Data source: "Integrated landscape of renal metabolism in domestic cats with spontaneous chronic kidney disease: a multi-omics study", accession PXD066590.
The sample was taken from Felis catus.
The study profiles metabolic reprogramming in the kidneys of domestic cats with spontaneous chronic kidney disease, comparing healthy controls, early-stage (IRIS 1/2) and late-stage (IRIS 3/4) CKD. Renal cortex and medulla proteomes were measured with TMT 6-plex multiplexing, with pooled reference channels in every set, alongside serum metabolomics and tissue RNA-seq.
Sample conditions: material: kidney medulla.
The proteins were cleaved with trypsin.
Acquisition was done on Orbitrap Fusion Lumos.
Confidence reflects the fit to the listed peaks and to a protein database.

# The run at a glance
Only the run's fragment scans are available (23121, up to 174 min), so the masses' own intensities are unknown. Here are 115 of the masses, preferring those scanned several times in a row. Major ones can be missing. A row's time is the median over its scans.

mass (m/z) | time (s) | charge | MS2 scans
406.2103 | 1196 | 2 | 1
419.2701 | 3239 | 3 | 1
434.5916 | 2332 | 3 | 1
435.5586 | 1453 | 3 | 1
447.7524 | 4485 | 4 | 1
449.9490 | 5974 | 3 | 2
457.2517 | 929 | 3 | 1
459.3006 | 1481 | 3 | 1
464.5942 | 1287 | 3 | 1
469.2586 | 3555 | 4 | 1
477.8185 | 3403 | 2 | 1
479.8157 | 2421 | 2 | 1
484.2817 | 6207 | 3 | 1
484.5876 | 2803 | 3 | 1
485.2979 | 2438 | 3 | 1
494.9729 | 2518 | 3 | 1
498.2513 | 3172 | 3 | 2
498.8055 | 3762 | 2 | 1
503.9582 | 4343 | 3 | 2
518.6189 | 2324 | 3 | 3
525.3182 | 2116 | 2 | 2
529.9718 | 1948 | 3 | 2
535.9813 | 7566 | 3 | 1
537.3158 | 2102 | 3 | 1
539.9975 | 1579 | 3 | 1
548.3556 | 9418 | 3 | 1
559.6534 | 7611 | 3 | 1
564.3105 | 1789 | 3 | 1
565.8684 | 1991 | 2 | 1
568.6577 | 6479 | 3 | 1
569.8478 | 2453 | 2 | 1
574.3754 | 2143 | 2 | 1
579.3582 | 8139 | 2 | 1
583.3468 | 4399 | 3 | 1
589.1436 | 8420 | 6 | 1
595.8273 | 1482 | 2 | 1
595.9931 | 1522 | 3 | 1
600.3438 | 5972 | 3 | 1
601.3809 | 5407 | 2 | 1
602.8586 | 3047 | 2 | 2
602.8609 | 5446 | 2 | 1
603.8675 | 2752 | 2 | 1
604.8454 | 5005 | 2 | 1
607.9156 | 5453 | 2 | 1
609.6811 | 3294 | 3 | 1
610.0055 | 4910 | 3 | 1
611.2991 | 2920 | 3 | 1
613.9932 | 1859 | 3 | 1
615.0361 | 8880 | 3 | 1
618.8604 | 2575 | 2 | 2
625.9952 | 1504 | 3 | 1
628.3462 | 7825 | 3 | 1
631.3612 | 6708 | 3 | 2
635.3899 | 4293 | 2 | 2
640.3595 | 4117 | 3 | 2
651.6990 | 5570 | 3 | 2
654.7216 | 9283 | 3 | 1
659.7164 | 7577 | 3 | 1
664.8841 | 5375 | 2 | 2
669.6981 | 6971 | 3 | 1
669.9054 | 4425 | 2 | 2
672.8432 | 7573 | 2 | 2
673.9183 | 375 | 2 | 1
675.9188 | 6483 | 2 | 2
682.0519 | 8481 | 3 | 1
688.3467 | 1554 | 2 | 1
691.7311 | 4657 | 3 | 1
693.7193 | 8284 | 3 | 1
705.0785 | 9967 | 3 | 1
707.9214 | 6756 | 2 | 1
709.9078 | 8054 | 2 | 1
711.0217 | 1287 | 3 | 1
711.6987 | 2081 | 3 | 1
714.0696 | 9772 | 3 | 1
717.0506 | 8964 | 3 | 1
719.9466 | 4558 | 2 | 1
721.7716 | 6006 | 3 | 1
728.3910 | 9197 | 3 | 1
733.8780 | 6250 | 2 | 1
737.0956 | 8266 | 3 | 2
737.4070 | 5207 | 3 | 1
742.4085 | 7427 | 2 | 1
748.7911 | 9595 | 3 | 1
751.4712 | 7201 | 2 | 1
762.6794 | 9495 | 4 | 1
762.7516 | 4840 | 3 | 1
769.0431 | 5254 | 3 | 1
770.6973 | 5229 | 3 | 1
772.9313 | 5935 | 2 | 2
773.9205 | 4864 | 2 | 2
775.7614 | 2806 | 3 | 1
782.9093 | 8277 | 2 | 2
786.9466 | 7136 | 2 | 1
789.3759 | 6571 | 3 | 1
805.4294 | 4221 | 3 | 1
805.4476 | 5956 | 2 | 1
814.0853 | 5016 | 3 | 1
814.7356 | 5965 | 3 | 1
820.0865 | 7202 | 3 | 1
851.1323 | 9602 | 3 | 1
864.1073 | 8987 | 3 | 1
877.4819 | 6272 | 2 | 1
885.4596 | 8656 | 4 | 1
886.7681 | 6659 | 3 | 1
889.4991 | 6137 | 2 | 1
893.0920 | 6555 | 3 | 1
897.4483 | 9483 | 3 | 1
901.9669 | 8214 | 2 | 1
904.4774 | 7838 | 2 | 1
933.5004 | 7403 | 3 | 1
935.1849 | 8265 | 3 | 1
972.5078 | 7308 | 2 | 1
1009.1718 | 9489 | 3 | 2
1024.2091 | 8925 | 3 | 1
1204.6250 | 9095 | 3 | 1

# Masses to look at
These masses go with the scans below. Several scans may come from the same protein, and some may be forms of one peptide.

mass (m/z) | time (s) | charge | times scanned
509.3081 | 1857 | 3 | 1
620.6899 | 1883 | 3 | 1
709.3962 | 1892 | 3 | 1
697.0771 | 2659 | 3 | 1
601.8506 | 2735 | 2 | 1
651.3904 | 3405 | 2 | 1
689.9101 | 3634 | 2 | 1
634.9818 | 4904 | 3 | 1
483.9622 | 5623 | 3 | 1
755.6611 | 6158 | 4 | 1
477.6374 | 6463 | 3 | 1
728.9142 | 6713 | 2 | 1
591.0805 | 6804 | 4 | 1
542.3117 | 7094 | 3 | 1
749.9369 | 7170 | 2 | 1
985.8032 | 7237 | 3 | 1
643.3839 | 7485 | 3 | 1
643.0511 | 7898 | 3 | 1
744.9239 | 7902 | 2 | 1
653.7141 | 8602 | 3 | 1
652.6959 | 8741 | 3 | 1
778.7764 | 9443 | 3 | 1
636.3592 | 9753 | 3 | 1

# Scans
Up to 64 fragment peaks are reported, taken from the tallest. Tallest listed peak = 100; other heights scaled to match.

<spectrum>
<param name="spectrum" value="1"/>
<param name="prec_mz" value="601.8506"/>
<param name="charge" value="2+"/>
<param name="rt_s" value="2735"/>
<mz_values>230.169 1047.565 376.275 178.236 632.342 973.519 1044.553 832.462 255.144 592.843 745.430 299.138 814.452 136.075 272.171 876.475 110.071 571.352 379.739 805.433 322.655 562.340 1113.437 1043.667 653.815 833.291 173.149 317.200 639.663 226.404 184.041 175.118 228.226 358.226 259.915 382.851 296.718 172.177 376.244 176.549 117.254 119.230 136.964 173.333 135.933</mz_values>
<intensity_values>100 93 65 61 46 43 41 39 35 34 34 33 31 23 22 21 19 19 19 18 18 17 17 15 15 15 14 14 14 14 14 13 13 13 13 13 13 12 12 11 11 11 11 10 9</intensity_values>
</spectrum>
Call: [+229.1629]-SVSELSVPR
Assignment confidence: confident
Peak labels: y1 +R (175.118) | y2 +P (272.171) | y5 +LSV (571.352) | b1 +[+229.1629]-S (317.200) | b4 +VSE (632.342) | b5 +L (745.430) | b6 +S (832.462) | y2-17 (255.144) | b6-18 (814.452) | precursor-18^2 (592.843) | cleaved tag (230.169)

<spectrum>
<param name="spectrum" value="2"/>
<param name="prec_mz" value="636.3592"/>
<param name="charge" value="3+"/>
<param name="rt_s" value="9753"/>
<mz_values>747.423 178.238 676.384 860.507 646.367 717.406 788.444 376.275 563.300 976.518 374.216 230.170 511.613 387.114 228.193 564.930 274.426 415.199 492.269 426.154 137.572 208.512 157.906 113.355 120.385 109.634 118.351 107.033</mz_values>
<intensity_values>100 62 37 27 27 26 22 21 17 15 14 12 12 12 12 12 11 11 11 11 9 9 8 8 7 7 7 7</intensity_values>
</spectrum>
Call: [+229.1629]-FDALALATSAALMNIR
Assignment confidence: confident
Peak labels: y5 (646.367) | y6 +A (717.406) | y7 +A (788.444) | y9 +TS (976.518) | b2 +[+229.1629]-FD (492.269) | b3 +A (563.300) | b4 +L (676.384) | b5 +A (747.423) | b6 +L (860.507) | cleaved tag (230.170)

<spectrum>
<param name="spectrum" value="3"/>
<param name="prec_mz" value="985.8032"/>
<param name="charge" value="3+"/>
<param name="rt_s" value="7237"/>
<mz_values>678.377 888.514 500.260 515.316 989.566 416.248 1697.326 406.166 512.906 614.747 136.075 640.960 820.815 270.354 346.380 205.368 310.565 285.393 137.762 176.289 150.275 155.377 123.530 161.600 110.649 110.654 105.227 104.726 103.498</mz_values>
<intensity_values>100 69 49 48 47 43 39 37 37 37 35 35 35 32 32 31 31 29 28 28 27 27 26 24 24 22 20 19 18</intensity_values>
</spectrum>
Call: [+229.1629]-WVYPLTPEANFTDSTTQNC[+57.0215]THSR selected as M+1
Assignment confidence: probable
Peak labels: y4 (500.260) | b1 +[+229.1629]-W (416.248) | b2 +V (515.316) | b3 +Y (678.377) | b5 +PL (888.514) | b6 +T (989.566) | imm. Y (136.075)

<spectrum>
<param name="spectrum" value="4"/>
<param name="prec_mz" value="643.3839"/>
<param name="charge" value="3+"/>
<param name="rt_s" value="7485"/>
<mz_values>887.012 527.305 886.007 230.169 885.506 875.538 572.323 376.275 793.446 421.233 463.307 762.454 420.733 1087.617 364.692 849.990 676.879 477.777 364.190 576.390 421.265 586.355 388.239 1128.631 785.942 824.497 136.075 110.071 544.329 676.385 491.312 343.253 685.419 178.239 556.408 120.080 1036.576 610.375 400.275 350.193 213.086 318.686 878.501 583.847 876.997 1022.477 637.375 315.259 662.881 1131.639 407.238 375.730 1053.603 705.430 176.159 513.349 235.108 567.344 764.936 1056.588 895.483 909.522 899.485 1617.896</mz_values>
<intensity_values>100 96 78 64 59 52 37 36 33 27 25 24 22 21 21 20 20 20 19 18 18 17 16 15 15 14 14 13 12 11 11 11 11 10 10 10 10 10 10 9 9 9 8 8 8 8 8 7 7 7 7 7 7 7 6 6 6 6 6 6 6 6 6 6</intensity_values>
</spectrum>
Call: [+229.1629]-LGWVRPDLGELSK[+229.1629]
Assignment confidence: confident
Peak labels: y1 +K[+229.1629] (376.275) | y2 +S (463.307) | y3 +L (576.390) | y4 +E (705.430) | y5 +G (762.454) | y6 +L (875.538) | y8 +PD (1087.617) | y11^2 +WVR (764.936) | y12^2 +G (793.446) | b1 +[+229.1629]-L (343.253) | b2 +G (400.275) | b3 +W (586.355) | b4 +V (685.419) | b5^2 +R (421.265) | b7 +PD (1053.603) | b7^2 (527.305) | b8^2 +L (583.847) | b10^2 +GE (676.879) | b5-17 (824.497) | b7-17 (1036.576) | a1 (315.259) | precursor-18^3 (637.375) | cleaved tag (230.169)

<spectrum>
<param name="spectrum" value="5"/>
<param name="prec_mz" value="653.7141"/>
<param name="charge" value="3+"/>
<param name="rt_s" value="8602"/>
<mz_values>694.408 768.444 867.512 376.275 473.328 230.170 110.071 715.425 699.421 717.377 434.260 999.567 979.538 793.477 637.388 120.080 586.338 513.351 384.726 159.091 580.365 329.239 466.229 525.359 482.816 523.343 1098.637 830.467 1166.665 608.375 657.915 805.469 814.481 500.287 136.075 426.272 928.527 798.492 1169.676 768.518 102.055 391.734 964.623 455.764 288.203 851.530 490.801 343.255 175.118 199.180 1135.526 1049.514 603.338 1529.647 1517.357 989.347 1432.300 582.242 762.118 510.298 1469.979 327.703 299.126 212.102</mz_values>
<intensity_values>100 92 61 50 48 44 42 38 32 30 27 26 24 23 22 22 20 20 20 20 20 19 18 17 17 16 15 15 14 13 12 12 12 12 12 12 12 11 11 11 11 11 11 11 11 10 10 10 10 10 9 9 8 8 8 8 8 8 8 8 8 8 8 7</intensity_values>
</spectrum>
Call: [+229.1629]-VPVENVLGEVGGGFK[+229.1629]
Assignment confidence: confident
Peak labels: y1 +K[+229.1629] (376.275) | y2 +F (523.343) | y3 +G (580.365) | y4 +G (637.388) | y5 +G (694.408) | y6 +V (793.477) | y8 +GE (979.538) | b1 +[+229.1629]-V (329.239) | b3 +PV (525.359) | b5 +EN (768.444) | b6 +V (867.512) | b9 +LGE (1166.665) | imm. E (102.055) | imm. F (120.080) | cleaved tag (230.170)

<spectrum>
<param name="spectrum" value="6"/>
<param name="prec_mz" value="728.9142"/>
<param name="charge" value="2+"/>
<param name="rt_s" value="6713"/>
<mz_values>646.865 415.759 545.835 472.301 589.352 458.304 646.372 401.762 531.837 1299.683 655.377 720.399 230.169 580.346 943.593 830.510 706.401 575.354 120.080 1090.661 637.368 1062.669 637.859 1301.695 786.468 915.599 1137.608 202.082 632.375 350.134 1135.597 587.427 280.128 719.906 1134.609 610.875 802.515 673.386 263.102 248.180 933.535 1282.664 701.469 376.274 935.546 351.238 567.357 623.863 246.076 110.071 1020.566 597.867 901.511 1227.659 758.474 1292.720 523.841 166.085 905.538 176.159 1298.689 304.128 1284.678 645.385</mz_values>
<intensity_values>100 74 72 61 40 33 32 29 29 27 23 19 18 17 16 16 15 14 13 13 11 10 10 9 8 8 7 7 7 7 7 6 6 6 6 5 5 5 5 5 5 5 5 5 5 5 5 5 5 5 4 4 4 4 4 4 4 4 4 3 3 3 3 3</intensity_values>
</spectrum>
Call: [+229.1629]-K[+229.1629]NELFSNF
Assignment confidence: confident
Peak labels: y1 +F (166.085) | y2 +N (280.128) | b1 +[+229.1629]-K[+229.1629] (587.427) | b2 +N (701.469) | b3 +E (830.510) | b4 +L (943.593) | b4^2 (472.301) | b5 +F (1090.661) | b5^2 (545.835) | b6^2 +S (589.352) | b7^2 +N (646.372) | y2-17 (263.102) | y3-17 (350.134) | b6-18^2 (580.346) | b7-18^2 (637.368) | b7-17^2 (637.859) | a3 (802.515) | a4 (915.599) | a5 (1062.669) | precursor-18^2 (719.906) | precursor-17^2 (720.399) | int. SN (202.082) | imm. F (120.080) | cleaved tag (230.169)

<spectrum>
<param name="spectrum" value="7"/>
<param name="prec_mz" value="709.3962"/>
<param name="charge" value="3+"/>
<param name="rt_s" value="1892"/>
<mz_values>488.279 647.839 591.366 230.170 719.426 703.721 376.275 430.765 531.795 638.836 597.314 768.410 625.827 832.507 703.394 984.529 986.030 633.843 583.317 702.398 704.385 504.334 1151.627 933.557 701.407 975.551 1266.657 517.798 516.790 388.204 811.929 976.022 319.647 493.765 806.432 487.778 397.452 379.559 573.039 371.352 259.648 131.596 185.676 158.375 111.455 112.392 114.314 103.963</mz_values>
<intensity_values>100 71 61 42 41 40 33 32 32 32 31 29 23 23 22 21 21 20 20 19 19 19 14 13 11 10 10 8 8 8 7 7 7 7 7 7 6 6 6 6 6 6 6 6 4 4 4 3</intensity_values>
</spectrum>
Call: [+229.1629]-K[+229.1629]GTDDSMTLQSQK[+229.1629]
Assignment confidence: confident
Peak labels: y1 +K[+229.1629] (376.275) | y2 +Q (504.334) | y3 +S (591.366) | y4 +Q (719.426) | y5 +L (832.507) | y6 +T (933.557) | y8 +SM (1151.627) | y9 +D (1266.657) | b4^2 (430.765) | b5 +D (975.551) | b5^2 (488.279) | b6^2 +S (531.795) | b7^2 +M (597.314) | b8^2 +T (647.839) | b9^2 +L (704.385) | b10^2 +Q (768.410) | b11^2 +S (811.929) | y4-18 (701.407) | y4-17 (702.398) | b8-18^2 (638.836) | precursor-18^3 (703.394) | precursor-17^3 (703.721) | cleaved tag (230.170)

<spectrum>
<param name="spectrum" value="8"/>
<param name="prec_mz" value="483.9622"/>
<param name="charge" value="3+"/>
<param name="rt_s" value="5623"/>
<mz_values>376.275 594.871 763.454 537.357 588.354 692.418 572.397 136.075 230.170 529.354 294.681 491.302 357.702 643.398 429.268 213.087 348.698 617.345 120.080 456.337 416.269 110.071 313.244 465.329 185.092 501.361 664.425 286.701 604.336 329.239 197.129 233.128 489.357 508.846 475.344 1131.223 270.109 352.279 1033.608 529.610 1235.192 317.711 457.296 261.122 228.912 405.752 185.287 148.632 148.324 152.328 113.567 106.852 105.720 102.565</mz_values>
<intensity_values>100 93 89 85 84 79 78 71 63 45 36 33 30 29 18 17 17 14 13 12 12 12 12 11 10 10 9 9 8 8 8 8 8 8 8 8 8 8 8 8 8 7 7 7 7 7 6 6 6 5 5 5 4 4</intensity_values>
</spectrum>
Call: [+229.1629]-VSIYAVPDK[+229.1629]
Assignment confidence: confident
Peak labels: y1 +K[+229.1629] (376.275) | y2 +D (491.302) | y3 +P (588.354) | y3^2 (294.681) | b1 +[+229.1629]-V (329.239) | b2 +S (416.269) | b3 +I (529.354) | b4 +Y (692.418) | b5 +A (763.454) | a3 (501.361) | a4 (664.425) | int. PD-28 (185.092) | int. VP (197.129) | int. PD (213.087) | imm. Y (136.075) | cleaved tag (230.170)

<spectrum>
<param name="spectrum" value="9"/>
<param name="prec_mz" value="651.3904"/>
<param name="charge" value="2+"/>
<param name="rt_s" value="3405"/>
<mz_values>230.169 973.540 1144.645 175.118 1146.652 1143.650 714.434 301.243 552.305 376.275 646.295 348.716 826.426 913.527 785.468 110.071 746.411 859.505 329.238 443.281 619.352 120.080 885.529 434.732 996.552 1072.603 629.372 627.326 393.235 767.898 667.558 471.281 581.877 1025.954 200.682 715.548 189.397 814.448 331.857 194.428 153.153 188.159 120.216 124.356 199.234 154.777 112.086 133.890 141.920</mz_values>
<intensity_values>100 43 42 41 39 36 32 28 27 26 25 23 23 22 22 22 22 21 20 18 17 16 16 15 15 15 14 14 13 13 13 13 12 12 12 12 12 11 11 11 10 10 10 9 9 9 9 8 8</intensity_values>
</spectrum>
Call: [+229.1629]-VNLSAAQTLR
Assignment confidence: confident
Peak labels: y1 +R (175.118) | y7 (746.411) | y8 +L (859.505) | y9 +N (973.540) | b1 +[+229.1629]-V (329.238) | b2 +N (443.281) | b5 +LSA (714.434) | b6 +A (785.468) | b7 +Q (913.527) | a1 (301.243) | a7 (885.529) | imm. R-17 (112.086) | cleaved tag (230.169)

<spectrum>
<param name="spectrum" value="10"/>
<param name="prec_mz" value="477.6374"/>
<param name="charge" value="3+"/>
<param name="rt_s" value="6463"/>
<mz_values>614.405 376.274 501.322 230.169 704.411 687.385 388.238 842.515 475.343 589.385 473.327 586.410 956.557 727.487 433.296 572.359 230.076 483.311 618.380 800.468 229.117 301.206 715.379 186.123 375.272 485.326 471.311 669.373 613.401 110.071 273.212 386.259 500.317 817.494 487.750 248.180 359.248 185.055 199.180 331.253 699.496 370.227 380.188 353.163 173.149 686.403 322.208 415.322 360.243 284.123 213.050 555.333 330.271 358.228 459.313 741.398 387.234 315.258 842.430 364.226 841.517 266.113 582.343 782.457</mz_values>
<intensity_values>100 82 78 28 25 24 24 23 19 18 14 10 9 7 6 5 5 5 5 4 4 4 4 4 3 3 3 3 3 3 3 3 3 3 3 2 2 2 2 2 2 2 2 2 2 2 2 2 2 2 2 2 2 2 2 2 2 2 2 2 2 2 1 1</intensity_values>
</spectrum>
Call: [+229.1629]-ASLLIDNVK[+229.1629]
Assignment confidence: confident
Peak labels: y1 +K[+229.1629] (376.274) | y2 +V (475.343) | y3 +N (589.385) | y4 +D (704.411) | y5 +I (817.494) | b1 +[+229.1629]-A (301.206) | b2 +S (388.238) | b3 +L (501.322) | b4 +L (614.405) | b5 +I (727.487) | b6 +D (842.515) | b7 +N (956.557) | y1-17 (359.248) | y3-17 (572.359) | y4-18 (686.403) | y4-17 (687.385) | y5-17 (800.468) | b2-18 (370.227) | b3-18 (483.311) | a1 (273.212) | a2 (360.243) | a3 (473.327) | a4 (586.410) | a5 (699.496) | int. ID (229.117) | int. DN (230.076) | cleaved tag (230.169)

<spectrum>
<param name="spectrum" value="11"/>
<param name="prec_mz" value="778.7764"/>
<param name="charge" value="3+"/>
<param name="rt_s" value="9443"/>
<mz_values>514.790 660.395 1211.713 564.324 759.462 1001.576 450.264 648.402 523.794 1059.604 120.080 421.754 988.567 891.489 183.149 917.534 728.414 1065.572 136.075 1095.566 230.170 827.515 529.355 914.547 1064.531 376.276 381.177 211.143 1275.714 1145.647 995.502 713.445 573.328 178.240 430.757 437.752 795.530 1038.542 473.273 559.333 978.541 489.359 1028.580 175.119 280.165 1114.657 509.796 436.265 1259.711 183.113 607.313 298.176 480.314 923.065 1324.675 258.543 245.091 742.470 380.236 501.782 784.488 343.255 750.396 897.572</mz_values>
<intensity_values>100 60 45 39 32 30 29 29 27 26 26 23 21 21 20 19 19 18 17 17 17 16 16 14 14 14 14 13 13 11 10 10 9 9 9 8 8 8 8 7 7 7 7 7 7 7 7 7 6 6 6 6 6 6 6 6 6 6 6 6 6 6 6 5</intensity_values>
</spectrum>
Call: [+229.1629]-VSLMVTGAAPISSPVLM[+15.9949]FLR
Assignment confidence: probable
Peak labels: y1 +R (175.119) | y8 (978.541) | y9 +S (1065.572) | y11 +PI (1275.714) | b3 +[+229.1629]-VSL (529.355) | b4 +M (660.395) | b5 +V (759.462) | b7 +TG (917.534) | b8 +A (988.567) | b9 +A (1059.604) | y7-64 (827.515) | y8-64 (914.547) | y9-64 (1001.576) | y10-64 (1114.657) | y11-64 (1211.713) | int. PIS-18 (280.165) | int. PIS (298.176) | imm. F (120.080) | cleaved tag (230.170)

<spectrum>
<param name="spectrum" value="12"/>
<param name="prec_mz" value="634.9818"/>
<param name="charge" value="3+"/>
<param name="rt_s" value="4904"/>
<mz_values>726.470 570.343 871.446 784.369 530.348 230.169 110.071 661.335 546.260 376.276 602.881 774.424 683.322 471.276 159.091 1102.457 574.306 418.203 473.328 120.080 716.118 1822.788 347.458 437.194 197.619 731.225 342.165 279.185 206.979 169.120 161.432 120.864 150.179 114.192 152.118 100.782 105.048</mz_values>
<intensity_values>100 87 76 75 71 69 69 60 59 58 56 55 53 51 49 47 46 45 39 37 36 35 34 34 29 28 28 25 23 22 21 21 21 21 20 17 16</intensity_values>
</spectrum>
Call: [+229.1629]-GPSVWDTFTHQGGER
Assignment confidence: confident
Peak labels: y4 (418.203) | y5 +Q (546.260) | y6 +H (683.322) | y6^2 (342.165) | y7 +T (784.369) | b3 +[+229.1629]-GPS (471.276) | b4 +V (570.343) | b6 +WD (871.446) | imm. H (110.071) | imm. F (120.080) | imm. W (159.091) | cleaved tag (230.169)

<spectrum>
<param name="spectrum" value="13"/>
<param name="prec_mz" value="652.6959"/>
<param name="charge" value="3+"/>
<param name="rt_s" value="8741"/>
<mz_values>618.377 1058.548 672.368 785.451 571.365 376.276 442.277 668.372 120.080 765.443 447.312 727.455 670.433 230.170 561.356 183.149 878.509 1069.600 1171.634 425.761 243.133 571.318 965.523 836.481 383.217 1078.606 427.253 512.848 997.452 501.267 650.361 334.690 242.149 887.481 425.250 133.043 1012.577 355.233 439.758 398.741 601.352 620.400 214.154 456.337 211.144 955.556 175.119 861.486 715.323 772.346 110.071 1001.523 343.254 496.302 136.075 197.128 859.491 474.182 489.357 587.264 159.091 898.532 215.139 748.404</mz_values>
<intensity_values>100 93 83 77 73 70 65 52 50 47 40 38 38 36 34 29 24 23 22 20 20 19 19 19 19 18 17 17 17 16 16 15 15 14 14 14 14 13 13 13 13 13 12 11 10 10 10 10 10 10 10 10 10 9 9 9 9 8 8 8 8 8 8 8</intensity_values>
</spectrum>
Call: [+229.1629]-ILDVGC[+57.0215]GGGLLTEPLGR
Assignment confidence: confident
Peak labels: y1 +R (175.119) | y4 +PLG (442.277) | y5 +E (571.318) | y6 +T (672.368) | y7 +L (785.451) | y8 +L (898.532) | y9 +G (955.556) | y10 +G (1012.577) | y11 +G (1069.600) | b1 +[+229.1629]-I (343.254) | b2 +L (456.337) | b3 +D (571.365) | b4 +V (670.433) | b5 +G (727.455) | b6 +C[+57.0215] (887.481) | b8 +GG (1001.523) | b9 +G (1058.548) | b10 +L (1171.634) | y4-17 (425.250) | a6 (859.491) | int. PL-28 (183.149) | int. LT-18 (197.128) | int. PL (211.144) | int. LT (215.139) | imm. C(cam) (133.043) | cleaved tag (230.170)

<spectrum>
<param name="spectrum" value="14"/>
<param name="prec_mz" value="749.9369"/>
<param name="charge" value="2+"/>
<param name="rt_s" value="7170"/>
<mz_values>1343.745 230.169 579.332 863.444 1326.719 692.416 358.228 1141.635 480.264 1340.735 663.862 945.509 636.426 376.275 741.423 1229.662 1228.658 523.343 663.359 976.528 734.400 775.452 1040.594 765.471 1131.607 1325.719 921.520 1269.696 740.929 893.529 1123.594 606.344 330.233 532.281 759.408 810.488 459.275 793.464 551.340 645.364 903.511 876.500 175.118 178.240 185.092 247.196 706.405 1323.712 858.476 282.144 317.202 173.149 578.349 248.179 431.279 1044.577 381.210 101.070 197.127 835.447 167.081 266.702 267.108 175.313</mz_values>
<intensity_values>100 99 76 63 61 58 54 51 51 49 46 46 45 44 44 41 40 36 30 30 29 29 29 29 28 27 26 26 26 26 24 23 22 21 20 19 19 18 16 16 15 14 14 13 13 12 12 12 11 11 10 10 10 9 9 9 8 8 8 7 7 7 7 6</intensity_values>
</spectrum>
Call: [+229.1629]-QTFQELFK[+229.1629]
Assignment confidence: confident
Peak labels: y1 +K[+229.1629] (376.275) | y2 +F (523.343) | y3 +L (636.426) | y4 +E (765.471) | y5 +Q (893.529) | y6 +F (1040.594) | y7 +T (1141.635) | b1 +[+229.1629]-Q (358.228) | b2 +T (459.275) | b3 +F (606.344) | b4 +Q (734.400) | b5 +E (863.444) | b6 +L (976.528) | b7 +F (1123.594) | y5-17 (876.500) | a1 (330.233) | a2 (431.279) | a3 (578.349) | a4 (706.405) | a5 (835.447) | precursor-18^2 (740.929) | precursor-17^2 (741.423) | imm. Q (101.070) | cleaved tag (230.169)

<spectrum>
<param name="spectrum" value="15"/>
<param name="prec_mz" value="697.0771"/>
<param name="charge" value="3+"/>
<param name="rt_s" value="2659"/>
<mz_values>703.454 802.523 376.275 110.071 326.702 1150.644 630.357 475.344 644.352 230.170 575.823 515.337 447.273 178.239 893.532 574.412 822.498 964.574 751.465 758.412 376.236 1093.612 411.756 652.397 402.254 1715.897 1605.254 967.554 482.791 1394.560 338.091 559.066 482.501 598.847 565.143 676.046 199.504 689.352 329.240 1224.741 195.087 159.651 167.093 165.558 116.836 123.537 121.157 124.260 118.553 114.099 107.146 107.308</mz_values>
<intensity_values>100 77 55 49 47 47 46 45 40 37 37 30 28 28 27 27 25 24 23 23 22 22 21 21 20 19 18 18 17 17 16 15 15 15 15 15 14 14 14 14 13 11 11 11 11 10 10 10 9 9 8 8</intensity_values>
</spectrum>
Call: [+229.1629]-TALHVAAAEGHVEVVK[+229.1629]
Assignment confidence: confident
Peak labels: y1 +K[+229.1629] (376.275) | y2 +V (475.344) | y3 +V (574.412) | y4 +E (703.454) | y5 +V (802.523) | y9^2 (598.847) | b2 +[+229.1629]-TA (402.254) | b3 +L (515.337) | b4 +H (652.397) | b4^2 (326.702) | b5 +V (751.465) | b5^2 (376.236) | b6 +A (822.498) | b6^2 (411.756) | b7 +A (893.532) | b7^2 (447.273) | b8 +A (964.574) | b8^2 (482.791) | b9 +E (1093.612) | b10 +G (1150.644) | b10^2 (575.823) | b11^2 +H (644.352) | b13^2 +VE (758.412) | int. GH-28 (167.093) | int. GH (195.087) | imm. H (110.071) | cleaved tag (230.170)

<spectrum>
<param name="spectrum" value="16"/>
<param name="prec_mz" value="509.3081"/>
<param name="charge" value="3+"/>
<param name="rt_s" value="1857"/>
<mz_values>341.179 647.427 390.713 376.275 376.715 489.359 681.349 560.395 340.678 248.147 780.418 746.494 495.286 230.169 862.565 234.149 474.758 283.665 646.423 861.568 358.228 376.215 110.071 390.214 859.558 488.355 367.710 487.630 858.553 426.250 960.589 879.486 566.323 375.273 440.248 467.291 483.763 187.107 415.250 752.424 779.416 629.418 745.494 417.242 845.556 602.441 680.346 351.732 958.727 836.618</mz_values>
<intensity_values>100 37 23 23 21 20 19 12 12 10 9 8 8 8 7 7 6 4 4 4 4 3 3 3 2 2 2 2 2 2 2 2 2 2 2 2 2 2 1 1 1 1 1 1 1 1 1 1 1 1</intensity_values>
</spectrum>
Call: [+229.1629]-QHADVVSAIK[+229.1629]
Assignment confidence: confident
Peak labels: y1 +K[+229.1629] (376.275) | y2 +I (489.359) | y3 +A (560.395) | y4 +S (647.427) | y5 +V (746.494) | y6 +V (845.556) | y7 +D (960.589) | b1 +[+229.1629]-Q (358.228) | b2 +H (495.286) | b2^2 (248.147) | b3 +A (566.323) | b3^2 (283.665) | b4 +D (681.349) | b4^2 (341.179) | b5 +V (780.418) | b5^2 (390.713) | b6 +V (879.486) | b6^2 (440.248) | b7^2 +S (483.763) | y4-18 (629.418) | b7-18^2 (474.758) | a2 (467.291) | a5 (752.424) | int. VS (187.107) | imm. H (110.071) | cleaved tag (230.169)

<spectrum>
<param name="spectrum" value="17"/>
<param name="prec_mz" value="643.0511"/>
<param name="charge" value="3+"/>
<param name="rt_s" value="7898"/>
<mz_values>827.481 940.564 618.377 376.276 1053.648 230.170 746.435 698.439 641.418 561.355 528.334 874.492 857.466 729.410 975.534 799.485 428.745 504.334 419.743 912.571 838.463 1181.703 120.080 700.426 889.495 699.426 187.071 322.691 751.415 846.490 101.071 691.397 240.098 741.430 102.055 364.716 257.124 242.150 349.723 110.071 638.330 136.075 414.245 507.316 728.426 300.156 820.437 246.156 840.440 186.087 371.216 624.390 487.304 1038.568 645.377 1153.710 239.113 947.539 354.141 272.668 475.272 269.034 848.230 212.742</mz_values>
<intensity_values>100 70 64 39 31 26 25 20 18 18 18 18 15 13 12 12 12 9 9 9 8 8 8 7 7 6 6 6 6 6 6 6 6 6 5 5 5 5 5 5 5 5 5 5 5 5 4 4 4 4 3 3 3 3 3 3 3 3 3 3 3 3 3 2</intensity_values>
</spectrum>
Call: [+229.1629]-LGQLGELIQQGGQK[+229.1629]
Assignment confidence: confident
Peak labels: y1 +K[+229.1629] (376.276) | y2 +Q (504.334) | y3 +G (561.355) | y4 +G (618.377) | y5 +Q (746.435) | y6 +Q (874.492) | b3 +[+229.1629]-LGQ (528.334) | b4 +L (641.418) | b5 +G (698.439) | b6 +E (827.481) | b7 +L (940.564) | b8 +I (1053.648) | b9 +Q (1181.703) | y2-17 (487.304) | y3-17^2 (272.668) | y5-17 (729.410) | y6-17 (857.466) | y11-18^2 (691.397) | b4-17 (624.390) | a6 (799.485) | a7 (912.571) | a9 (1153.710) | int. GQ (186.087) | int. GE (187.071) | int. QL (242.150) | int. QQ (257.124) | int. LGE (300.156) | imm. Q (101.071) | imm. E (102.055) | cleaved tag (230.170)

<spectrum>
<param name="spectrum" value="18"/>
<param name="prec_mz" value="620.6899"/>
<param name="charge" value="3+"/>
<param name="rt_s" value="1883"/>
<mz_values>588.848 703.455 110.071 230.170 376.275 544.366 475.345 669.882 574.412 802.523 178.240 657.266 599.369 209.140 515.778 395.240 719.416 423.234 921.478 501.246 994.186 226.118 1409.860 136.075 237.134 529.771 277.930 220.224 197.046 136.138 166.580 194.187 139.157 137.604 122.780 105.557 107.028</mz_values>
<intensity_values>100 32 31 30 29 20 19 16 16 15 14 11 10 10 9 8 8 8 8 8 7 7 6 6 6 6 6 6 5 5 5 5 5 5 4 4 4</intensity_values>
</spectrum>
Against scan 15, this peptide measures about 229.16 Da lighter. The peaks in common include that scan's y1, y2, y3, y4 and y5. Shifted by that mass, divided by the ion's charge: that scan's b4 to 423.234, b10 to 921.478, b11^2 to 529.771.
Call: TALHVAAAEGHVEVVK[+229.1629]
Assignment confidence: confident
Peak labels: y1 +K[+229.1629] (376.275) | y2 +V (475.345) | y3 +V (574.412) | y4 +E (703.455) | y5 +V (802.523) | y11^2 (669.882) | y12^2 +V (719.416) | b4 (423.234) | b10 (921.478) | b11^2 +H (529.771) | a4 (395.240) | imm. H (110.071) | cleaved tag (230.170)

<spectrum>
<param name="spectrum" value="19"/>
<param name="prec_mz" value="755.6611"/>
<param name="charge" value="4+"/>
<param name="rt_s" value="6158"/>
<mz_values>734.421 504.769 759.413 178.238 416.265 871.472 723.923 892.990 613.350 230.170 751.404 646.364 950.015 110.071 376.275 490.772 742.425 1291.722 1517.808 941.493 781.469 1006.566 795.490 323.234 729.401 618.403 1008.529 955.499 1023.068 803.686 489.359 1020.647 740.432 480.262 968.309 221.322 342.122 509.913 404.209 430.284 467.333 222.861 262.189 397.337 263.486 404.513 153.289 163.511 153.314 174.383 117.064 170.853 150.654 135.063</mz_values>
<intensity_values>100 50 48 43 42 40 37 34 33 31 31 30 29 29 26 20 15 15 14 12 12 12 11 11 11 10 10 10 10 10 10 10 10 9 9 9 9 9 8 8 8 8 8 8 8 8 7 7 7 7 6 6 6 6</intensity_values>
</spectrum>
Call: [+229.1629]-VTPSQEHLNGPLPEPFTN[+0.9840]GEIRK[+229.1629]
Assignment confidence: probable
Peak labels: y1 +K[+229.1629] (376.275) | y3^2 +IR (323.234) | y5^2 +GE (416.265) | y9 (1291.722) | y9^2 (646.364) | y11 +PE (1517.808) | y11^2 (759.413) | y14^2 +GPL (892.990) | y15^2 +N (950.015) | b2 +[+229.1629]-VT (430.284) | b5 +PSQ (742.425) | b6 +E (871.472) | b7 +H (1008.529) | b7^2 (504.769) | y15-17^2 (941.493) | precursor-17^4 (751.404) | imm. H (110.071) | cleaved tag (230.170)

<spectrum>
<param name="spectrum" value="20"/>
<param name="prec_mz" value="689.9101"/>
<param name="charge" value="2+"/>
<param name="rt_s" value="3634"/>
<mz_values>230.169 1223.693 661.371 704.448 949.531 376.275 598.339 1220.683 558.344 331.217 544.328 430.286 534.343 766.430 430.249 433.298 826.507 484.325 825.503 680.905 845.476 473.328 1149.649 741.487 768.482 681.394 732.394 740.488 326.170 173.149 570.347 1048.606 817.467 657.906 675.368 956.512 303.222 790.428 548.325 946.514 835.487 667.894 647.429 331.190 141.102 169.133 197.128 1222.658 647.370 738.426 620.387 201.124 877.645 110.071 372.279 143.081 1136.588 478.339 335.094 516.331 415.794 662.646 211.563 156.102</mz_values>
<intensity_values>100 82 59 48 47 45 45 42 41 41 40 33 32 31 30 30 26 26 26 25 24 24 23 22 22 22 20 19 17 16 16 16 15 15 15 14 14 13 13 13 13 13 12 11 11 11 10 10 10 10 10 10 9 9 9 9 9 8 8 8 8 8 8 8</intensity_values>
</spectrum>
Call: [+229.1629]-TVNMGLTGK[+229.1629]
Assignment confidence: confident
Peak labels: y1 +K[+229.1629] (376.275) | y2 +G (433.298) | y3 +T (534.343) | y4 +L (647.429) | y5 +G (704.448) | y6 +M (835.487) | y7 +N (949.531) | y8 +V (1048.606) | b1 +[+229.1629]-T (331.217) | b2 +V (430.286) | b3 +N (544.328) | b4 +M (675.368) | b5 +G (732.394) | b6 +L (845.476) | b7 +T (946.514) | y6-18 (817.467) | a1 (303.222) | a3 (516.331) | a4 (647.370) | precursor-18^2 (680.905) | precursor-17^2 (681.394) | cleaved tag (230.169)

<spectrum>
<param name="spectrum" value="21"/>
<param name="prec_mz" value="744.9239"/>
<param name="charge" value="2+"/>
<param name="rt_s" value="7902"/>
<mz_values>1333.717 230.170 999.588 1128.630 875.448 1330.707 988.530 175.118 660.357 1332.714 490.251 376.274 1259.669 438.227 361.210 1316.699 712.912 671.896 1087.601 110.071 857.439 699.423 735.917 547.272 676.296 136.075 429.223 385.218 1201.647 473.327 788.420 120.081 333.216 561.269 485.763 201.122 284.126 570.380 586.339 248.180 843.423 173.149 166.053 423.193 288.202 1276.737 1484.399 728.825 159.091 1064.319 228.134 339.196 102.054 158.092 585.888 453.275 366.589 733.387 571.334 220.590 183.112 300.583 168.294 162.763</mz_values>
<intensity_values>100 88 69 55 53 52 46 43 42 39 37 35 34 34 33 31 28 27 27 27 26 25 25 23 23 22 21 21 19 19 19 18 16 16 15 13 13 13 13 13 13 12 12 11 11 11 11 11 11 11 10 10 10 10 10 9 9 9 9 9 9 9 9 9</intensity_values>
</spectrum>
Call: [+229.1629]-MEGLQSLVNLR
Assignment confidence: confident
Peak labels: y1 +R (175.118) | y2 +L (288.202) | y9 (999.588) | y10 +E (1128.630) | b1 +[+229.1629]-M (361.210) | b2 +E (490.251) | b3 +G (547.272) | b4 +L (660.357) | b5 +Q (788.420) | b6 +S (875.448) | b7 +L (988.530) | b8 +V (1087.601) | b9 +N (1201.647) | y1-17 (158.092) | y3-17 (385.218) | b6-18 (857.439) | a1 (333.216) | precursor-18^2 (735.917) | imm. E (102.054) | cleaved tag (230.170)

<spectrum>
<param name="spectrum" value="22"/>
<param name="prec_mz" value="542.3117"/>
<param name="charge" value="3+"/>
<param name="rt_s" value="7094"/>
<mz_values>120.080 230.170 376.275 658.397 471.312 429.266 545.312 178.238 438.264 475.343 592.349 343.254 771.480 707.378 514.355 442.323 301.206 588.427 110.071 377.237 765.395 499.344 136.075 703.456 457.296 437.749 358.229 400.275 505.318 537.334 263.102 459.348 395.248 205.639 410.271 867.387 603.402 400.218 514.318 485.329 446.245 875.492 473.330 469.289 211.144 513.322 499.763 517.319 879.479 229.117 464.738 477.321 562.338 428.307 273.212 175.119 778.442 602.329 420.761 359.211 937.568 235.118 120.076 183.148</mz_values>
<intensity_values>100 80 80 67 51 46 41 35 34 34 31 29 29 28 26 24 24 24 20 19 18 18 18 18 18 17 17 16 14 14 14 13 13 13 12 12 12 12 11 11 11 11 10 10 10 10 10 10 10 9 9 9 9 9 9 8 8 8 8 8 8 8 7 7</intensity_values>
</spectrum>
Call: [+229.1629]-ESVLLFDSEK[+229.1629]
Assignment confidence: confident
Peak labels: y1 +K[+229.1629] (376.275) | y2 +E (505.318) | y3 +S (592.349) | y4 +D (707.378) | b1 +[+229.1629]-E (359.211) | b2 +S (446.245) | b3 +V (545.312) | b4 +L (658.397) | b5 +L (771.480) | a3 (517.319) | imm. F (120.080) | cleaved tag (230.170)

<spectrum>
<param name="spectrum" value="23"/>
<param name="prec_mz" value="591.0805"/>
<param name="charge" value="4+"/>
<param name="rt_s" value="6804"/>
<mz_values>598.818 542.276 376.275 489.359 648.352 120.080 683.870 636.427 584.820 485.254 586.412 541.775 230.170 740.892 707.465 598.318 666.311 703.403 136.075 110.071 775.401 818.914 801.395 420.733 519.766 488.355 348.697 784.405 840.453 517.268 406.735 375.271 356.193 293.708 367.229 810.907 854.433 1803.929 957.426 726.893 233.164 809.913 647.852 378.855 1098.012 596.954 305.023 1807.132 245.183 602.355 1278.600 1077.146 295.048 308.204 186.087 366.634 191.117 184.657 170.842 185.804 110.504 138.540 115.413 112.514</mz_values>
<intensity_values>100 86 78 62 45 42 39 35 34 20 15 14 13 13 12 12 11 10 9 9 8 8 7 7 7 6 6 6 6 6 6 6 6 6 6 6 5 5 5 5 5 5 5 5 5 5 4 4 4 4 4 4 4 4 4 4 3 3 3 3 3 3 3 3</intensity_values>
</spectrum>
Call: [+229.1629]-GAMLTHENIVANSSAFLK[+229.1629]
Assignment confidence: confident
Peak labels: y1 +K[+229.1629] (376.275) | y2 +L (489.359) | y2^2 (245.183) | y3 +F (636.427) | y4 +A (707.465) | b4 (602.355) | b5 +T (703.403) | b6 +H (840.453) | b6^2 (420.733) | b7^2 +E (485.254) | b8^2 +N (542.276) | b9^2 +I (598.818) | b10^2 +V (648.352) | b11^2 +A (683.870) | b12^2 +N (740.892) | b13^2 +S (784.405) | b13-18^2 (775.401) | b14-18^2 (818.914) | b15-18^2 (854.433) | int. AN (186.087) | imm. H (110.071) | imm. F (120.080) | cleaved tag (230.170)

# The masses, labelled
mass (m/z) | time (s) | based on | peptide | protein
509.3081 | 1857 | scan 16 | [+229.1629]-QHADVVSAIK[+229.1629] | SLC9A3R1
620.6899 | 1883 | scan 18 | TALHVAAAEGHVEVVK[+229.1629] | GLS
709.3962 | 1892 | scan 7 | [+229.1629]-K[+229.1629]GTDDSMTLQSQK[+229.1629] | SAP18
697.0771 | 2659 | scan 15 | [+229.1629]-TALHVAAAEGHVEVVK[+229.1629] | GLS
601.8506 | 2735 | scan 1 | [+229.1629]-SVSELSVPR | SLC25A20
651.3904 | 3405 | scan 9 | [+229.1629]-VNLSAAQTLR | PDCD10
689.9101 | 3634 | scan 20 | [+229.1629]-TVNMGLTGK[+229.1629] | ACAD9
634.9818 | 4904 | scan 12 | [+229.1629]-GPSVWDTFTHQGGER | GBA3
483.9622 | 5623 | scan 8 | [+229.1629]-VSIYAVPDK[+229.1629] | ERAP1
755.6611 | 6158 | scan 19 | [+229.1629]-VTPSQEHLNGPLPEPFTN[+0.9840]GEIRK[+229.1629] | SLC9A3R1
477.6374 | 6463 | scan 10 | [+229.1629]-ASLLIDNVK[+229.1629] | ACSL5
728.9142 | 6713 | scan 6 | [+229.1629]-K[+229.1629]NELFSNF | SLC9A3R1
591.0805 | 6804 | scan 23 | [+229.1629]-GAMLTHENIVANSSAFLK[+229.1629] | ACSL5
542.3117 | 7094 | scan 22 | [+229.1629]-ESVLLFDSEK[+229.1629] | ERAP1
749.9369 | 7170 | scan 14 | [+229.1629]-QTFQELFK[+229.1629] | GBA3
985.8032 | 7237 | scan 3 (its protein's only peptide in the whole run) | [+229.1629]-WVYPLTPEANFTDSTTQNC[+57.0215]THSR selected as M+1 | EIF2B5 (rests on one peptide)
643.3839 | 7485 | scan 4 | [+229.1629]-LGWVRPDLGELSK[+229.1629] | NDUFA8
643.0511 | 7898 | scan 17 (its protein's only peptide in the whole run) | [+229.1629]-LGQLGELIQQGGQK[+229.1629] | CAMP (rests on one peptide)
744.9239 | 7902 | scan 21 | [+229.1629]-MEGLQSLVNLR | PPP1R7
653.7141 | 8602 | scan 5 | [+229.1629]-VPVENVLGEVGGGFK[+229.1629] | ACAD9
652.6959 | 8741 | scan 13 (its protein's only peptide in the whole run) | [+229.1629]-ILDVGC[+57.0215]GGGLLTEPLGR | COQ3 (rests on one peptide)
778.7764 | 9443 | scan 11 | [+229.1629]-VSLMVTGAAPISSPVLM[+15.9949]FLR | ACSL5
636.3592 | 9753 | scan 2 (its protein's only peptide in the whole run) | [+229.1629]-FDALALATSAALMNIR | GNE (rests on one peptide)

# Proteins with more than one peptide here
- Scans 5 and 20: 2 peptides of Acyl-CoA dehydrogenase family member 9 (ACAD9, A0ABI7WV79). These scans cover residues 280-294 and 478-486 of its 621 residues.
- Scans 6, 16 and 19: 3 peptides of Na(+)/H(+) exchange regulatory cofactor NHE-RF (SLC9A3R1, A0ABI8AF27). These scans cover residues 218-227, 251-273 and 359-366 of its 366 residues.
- Scans 8 and 22: 2 peptides of Aminopeptidase (ERAP1, A0ABI7WVQ6). These scans cover residues 303-311 and 365-374 of its 977 residues.
- Scans 10, 11 and 23: 3 peptides of Long-chain-fatty-acid--CoA ligase (ACSL5, A0ABI7W132). These scans cover residues 244-252, 323-340 and 466-485 of its 736 residues.
- Scans 12 and 14: 2 peptides of Glucosylceramidase beta 3 (gene/pseudogene) (GBA3, A0ABI7ZGT9). These scans cover residues 28-42 and 395-402 of its 469 residues.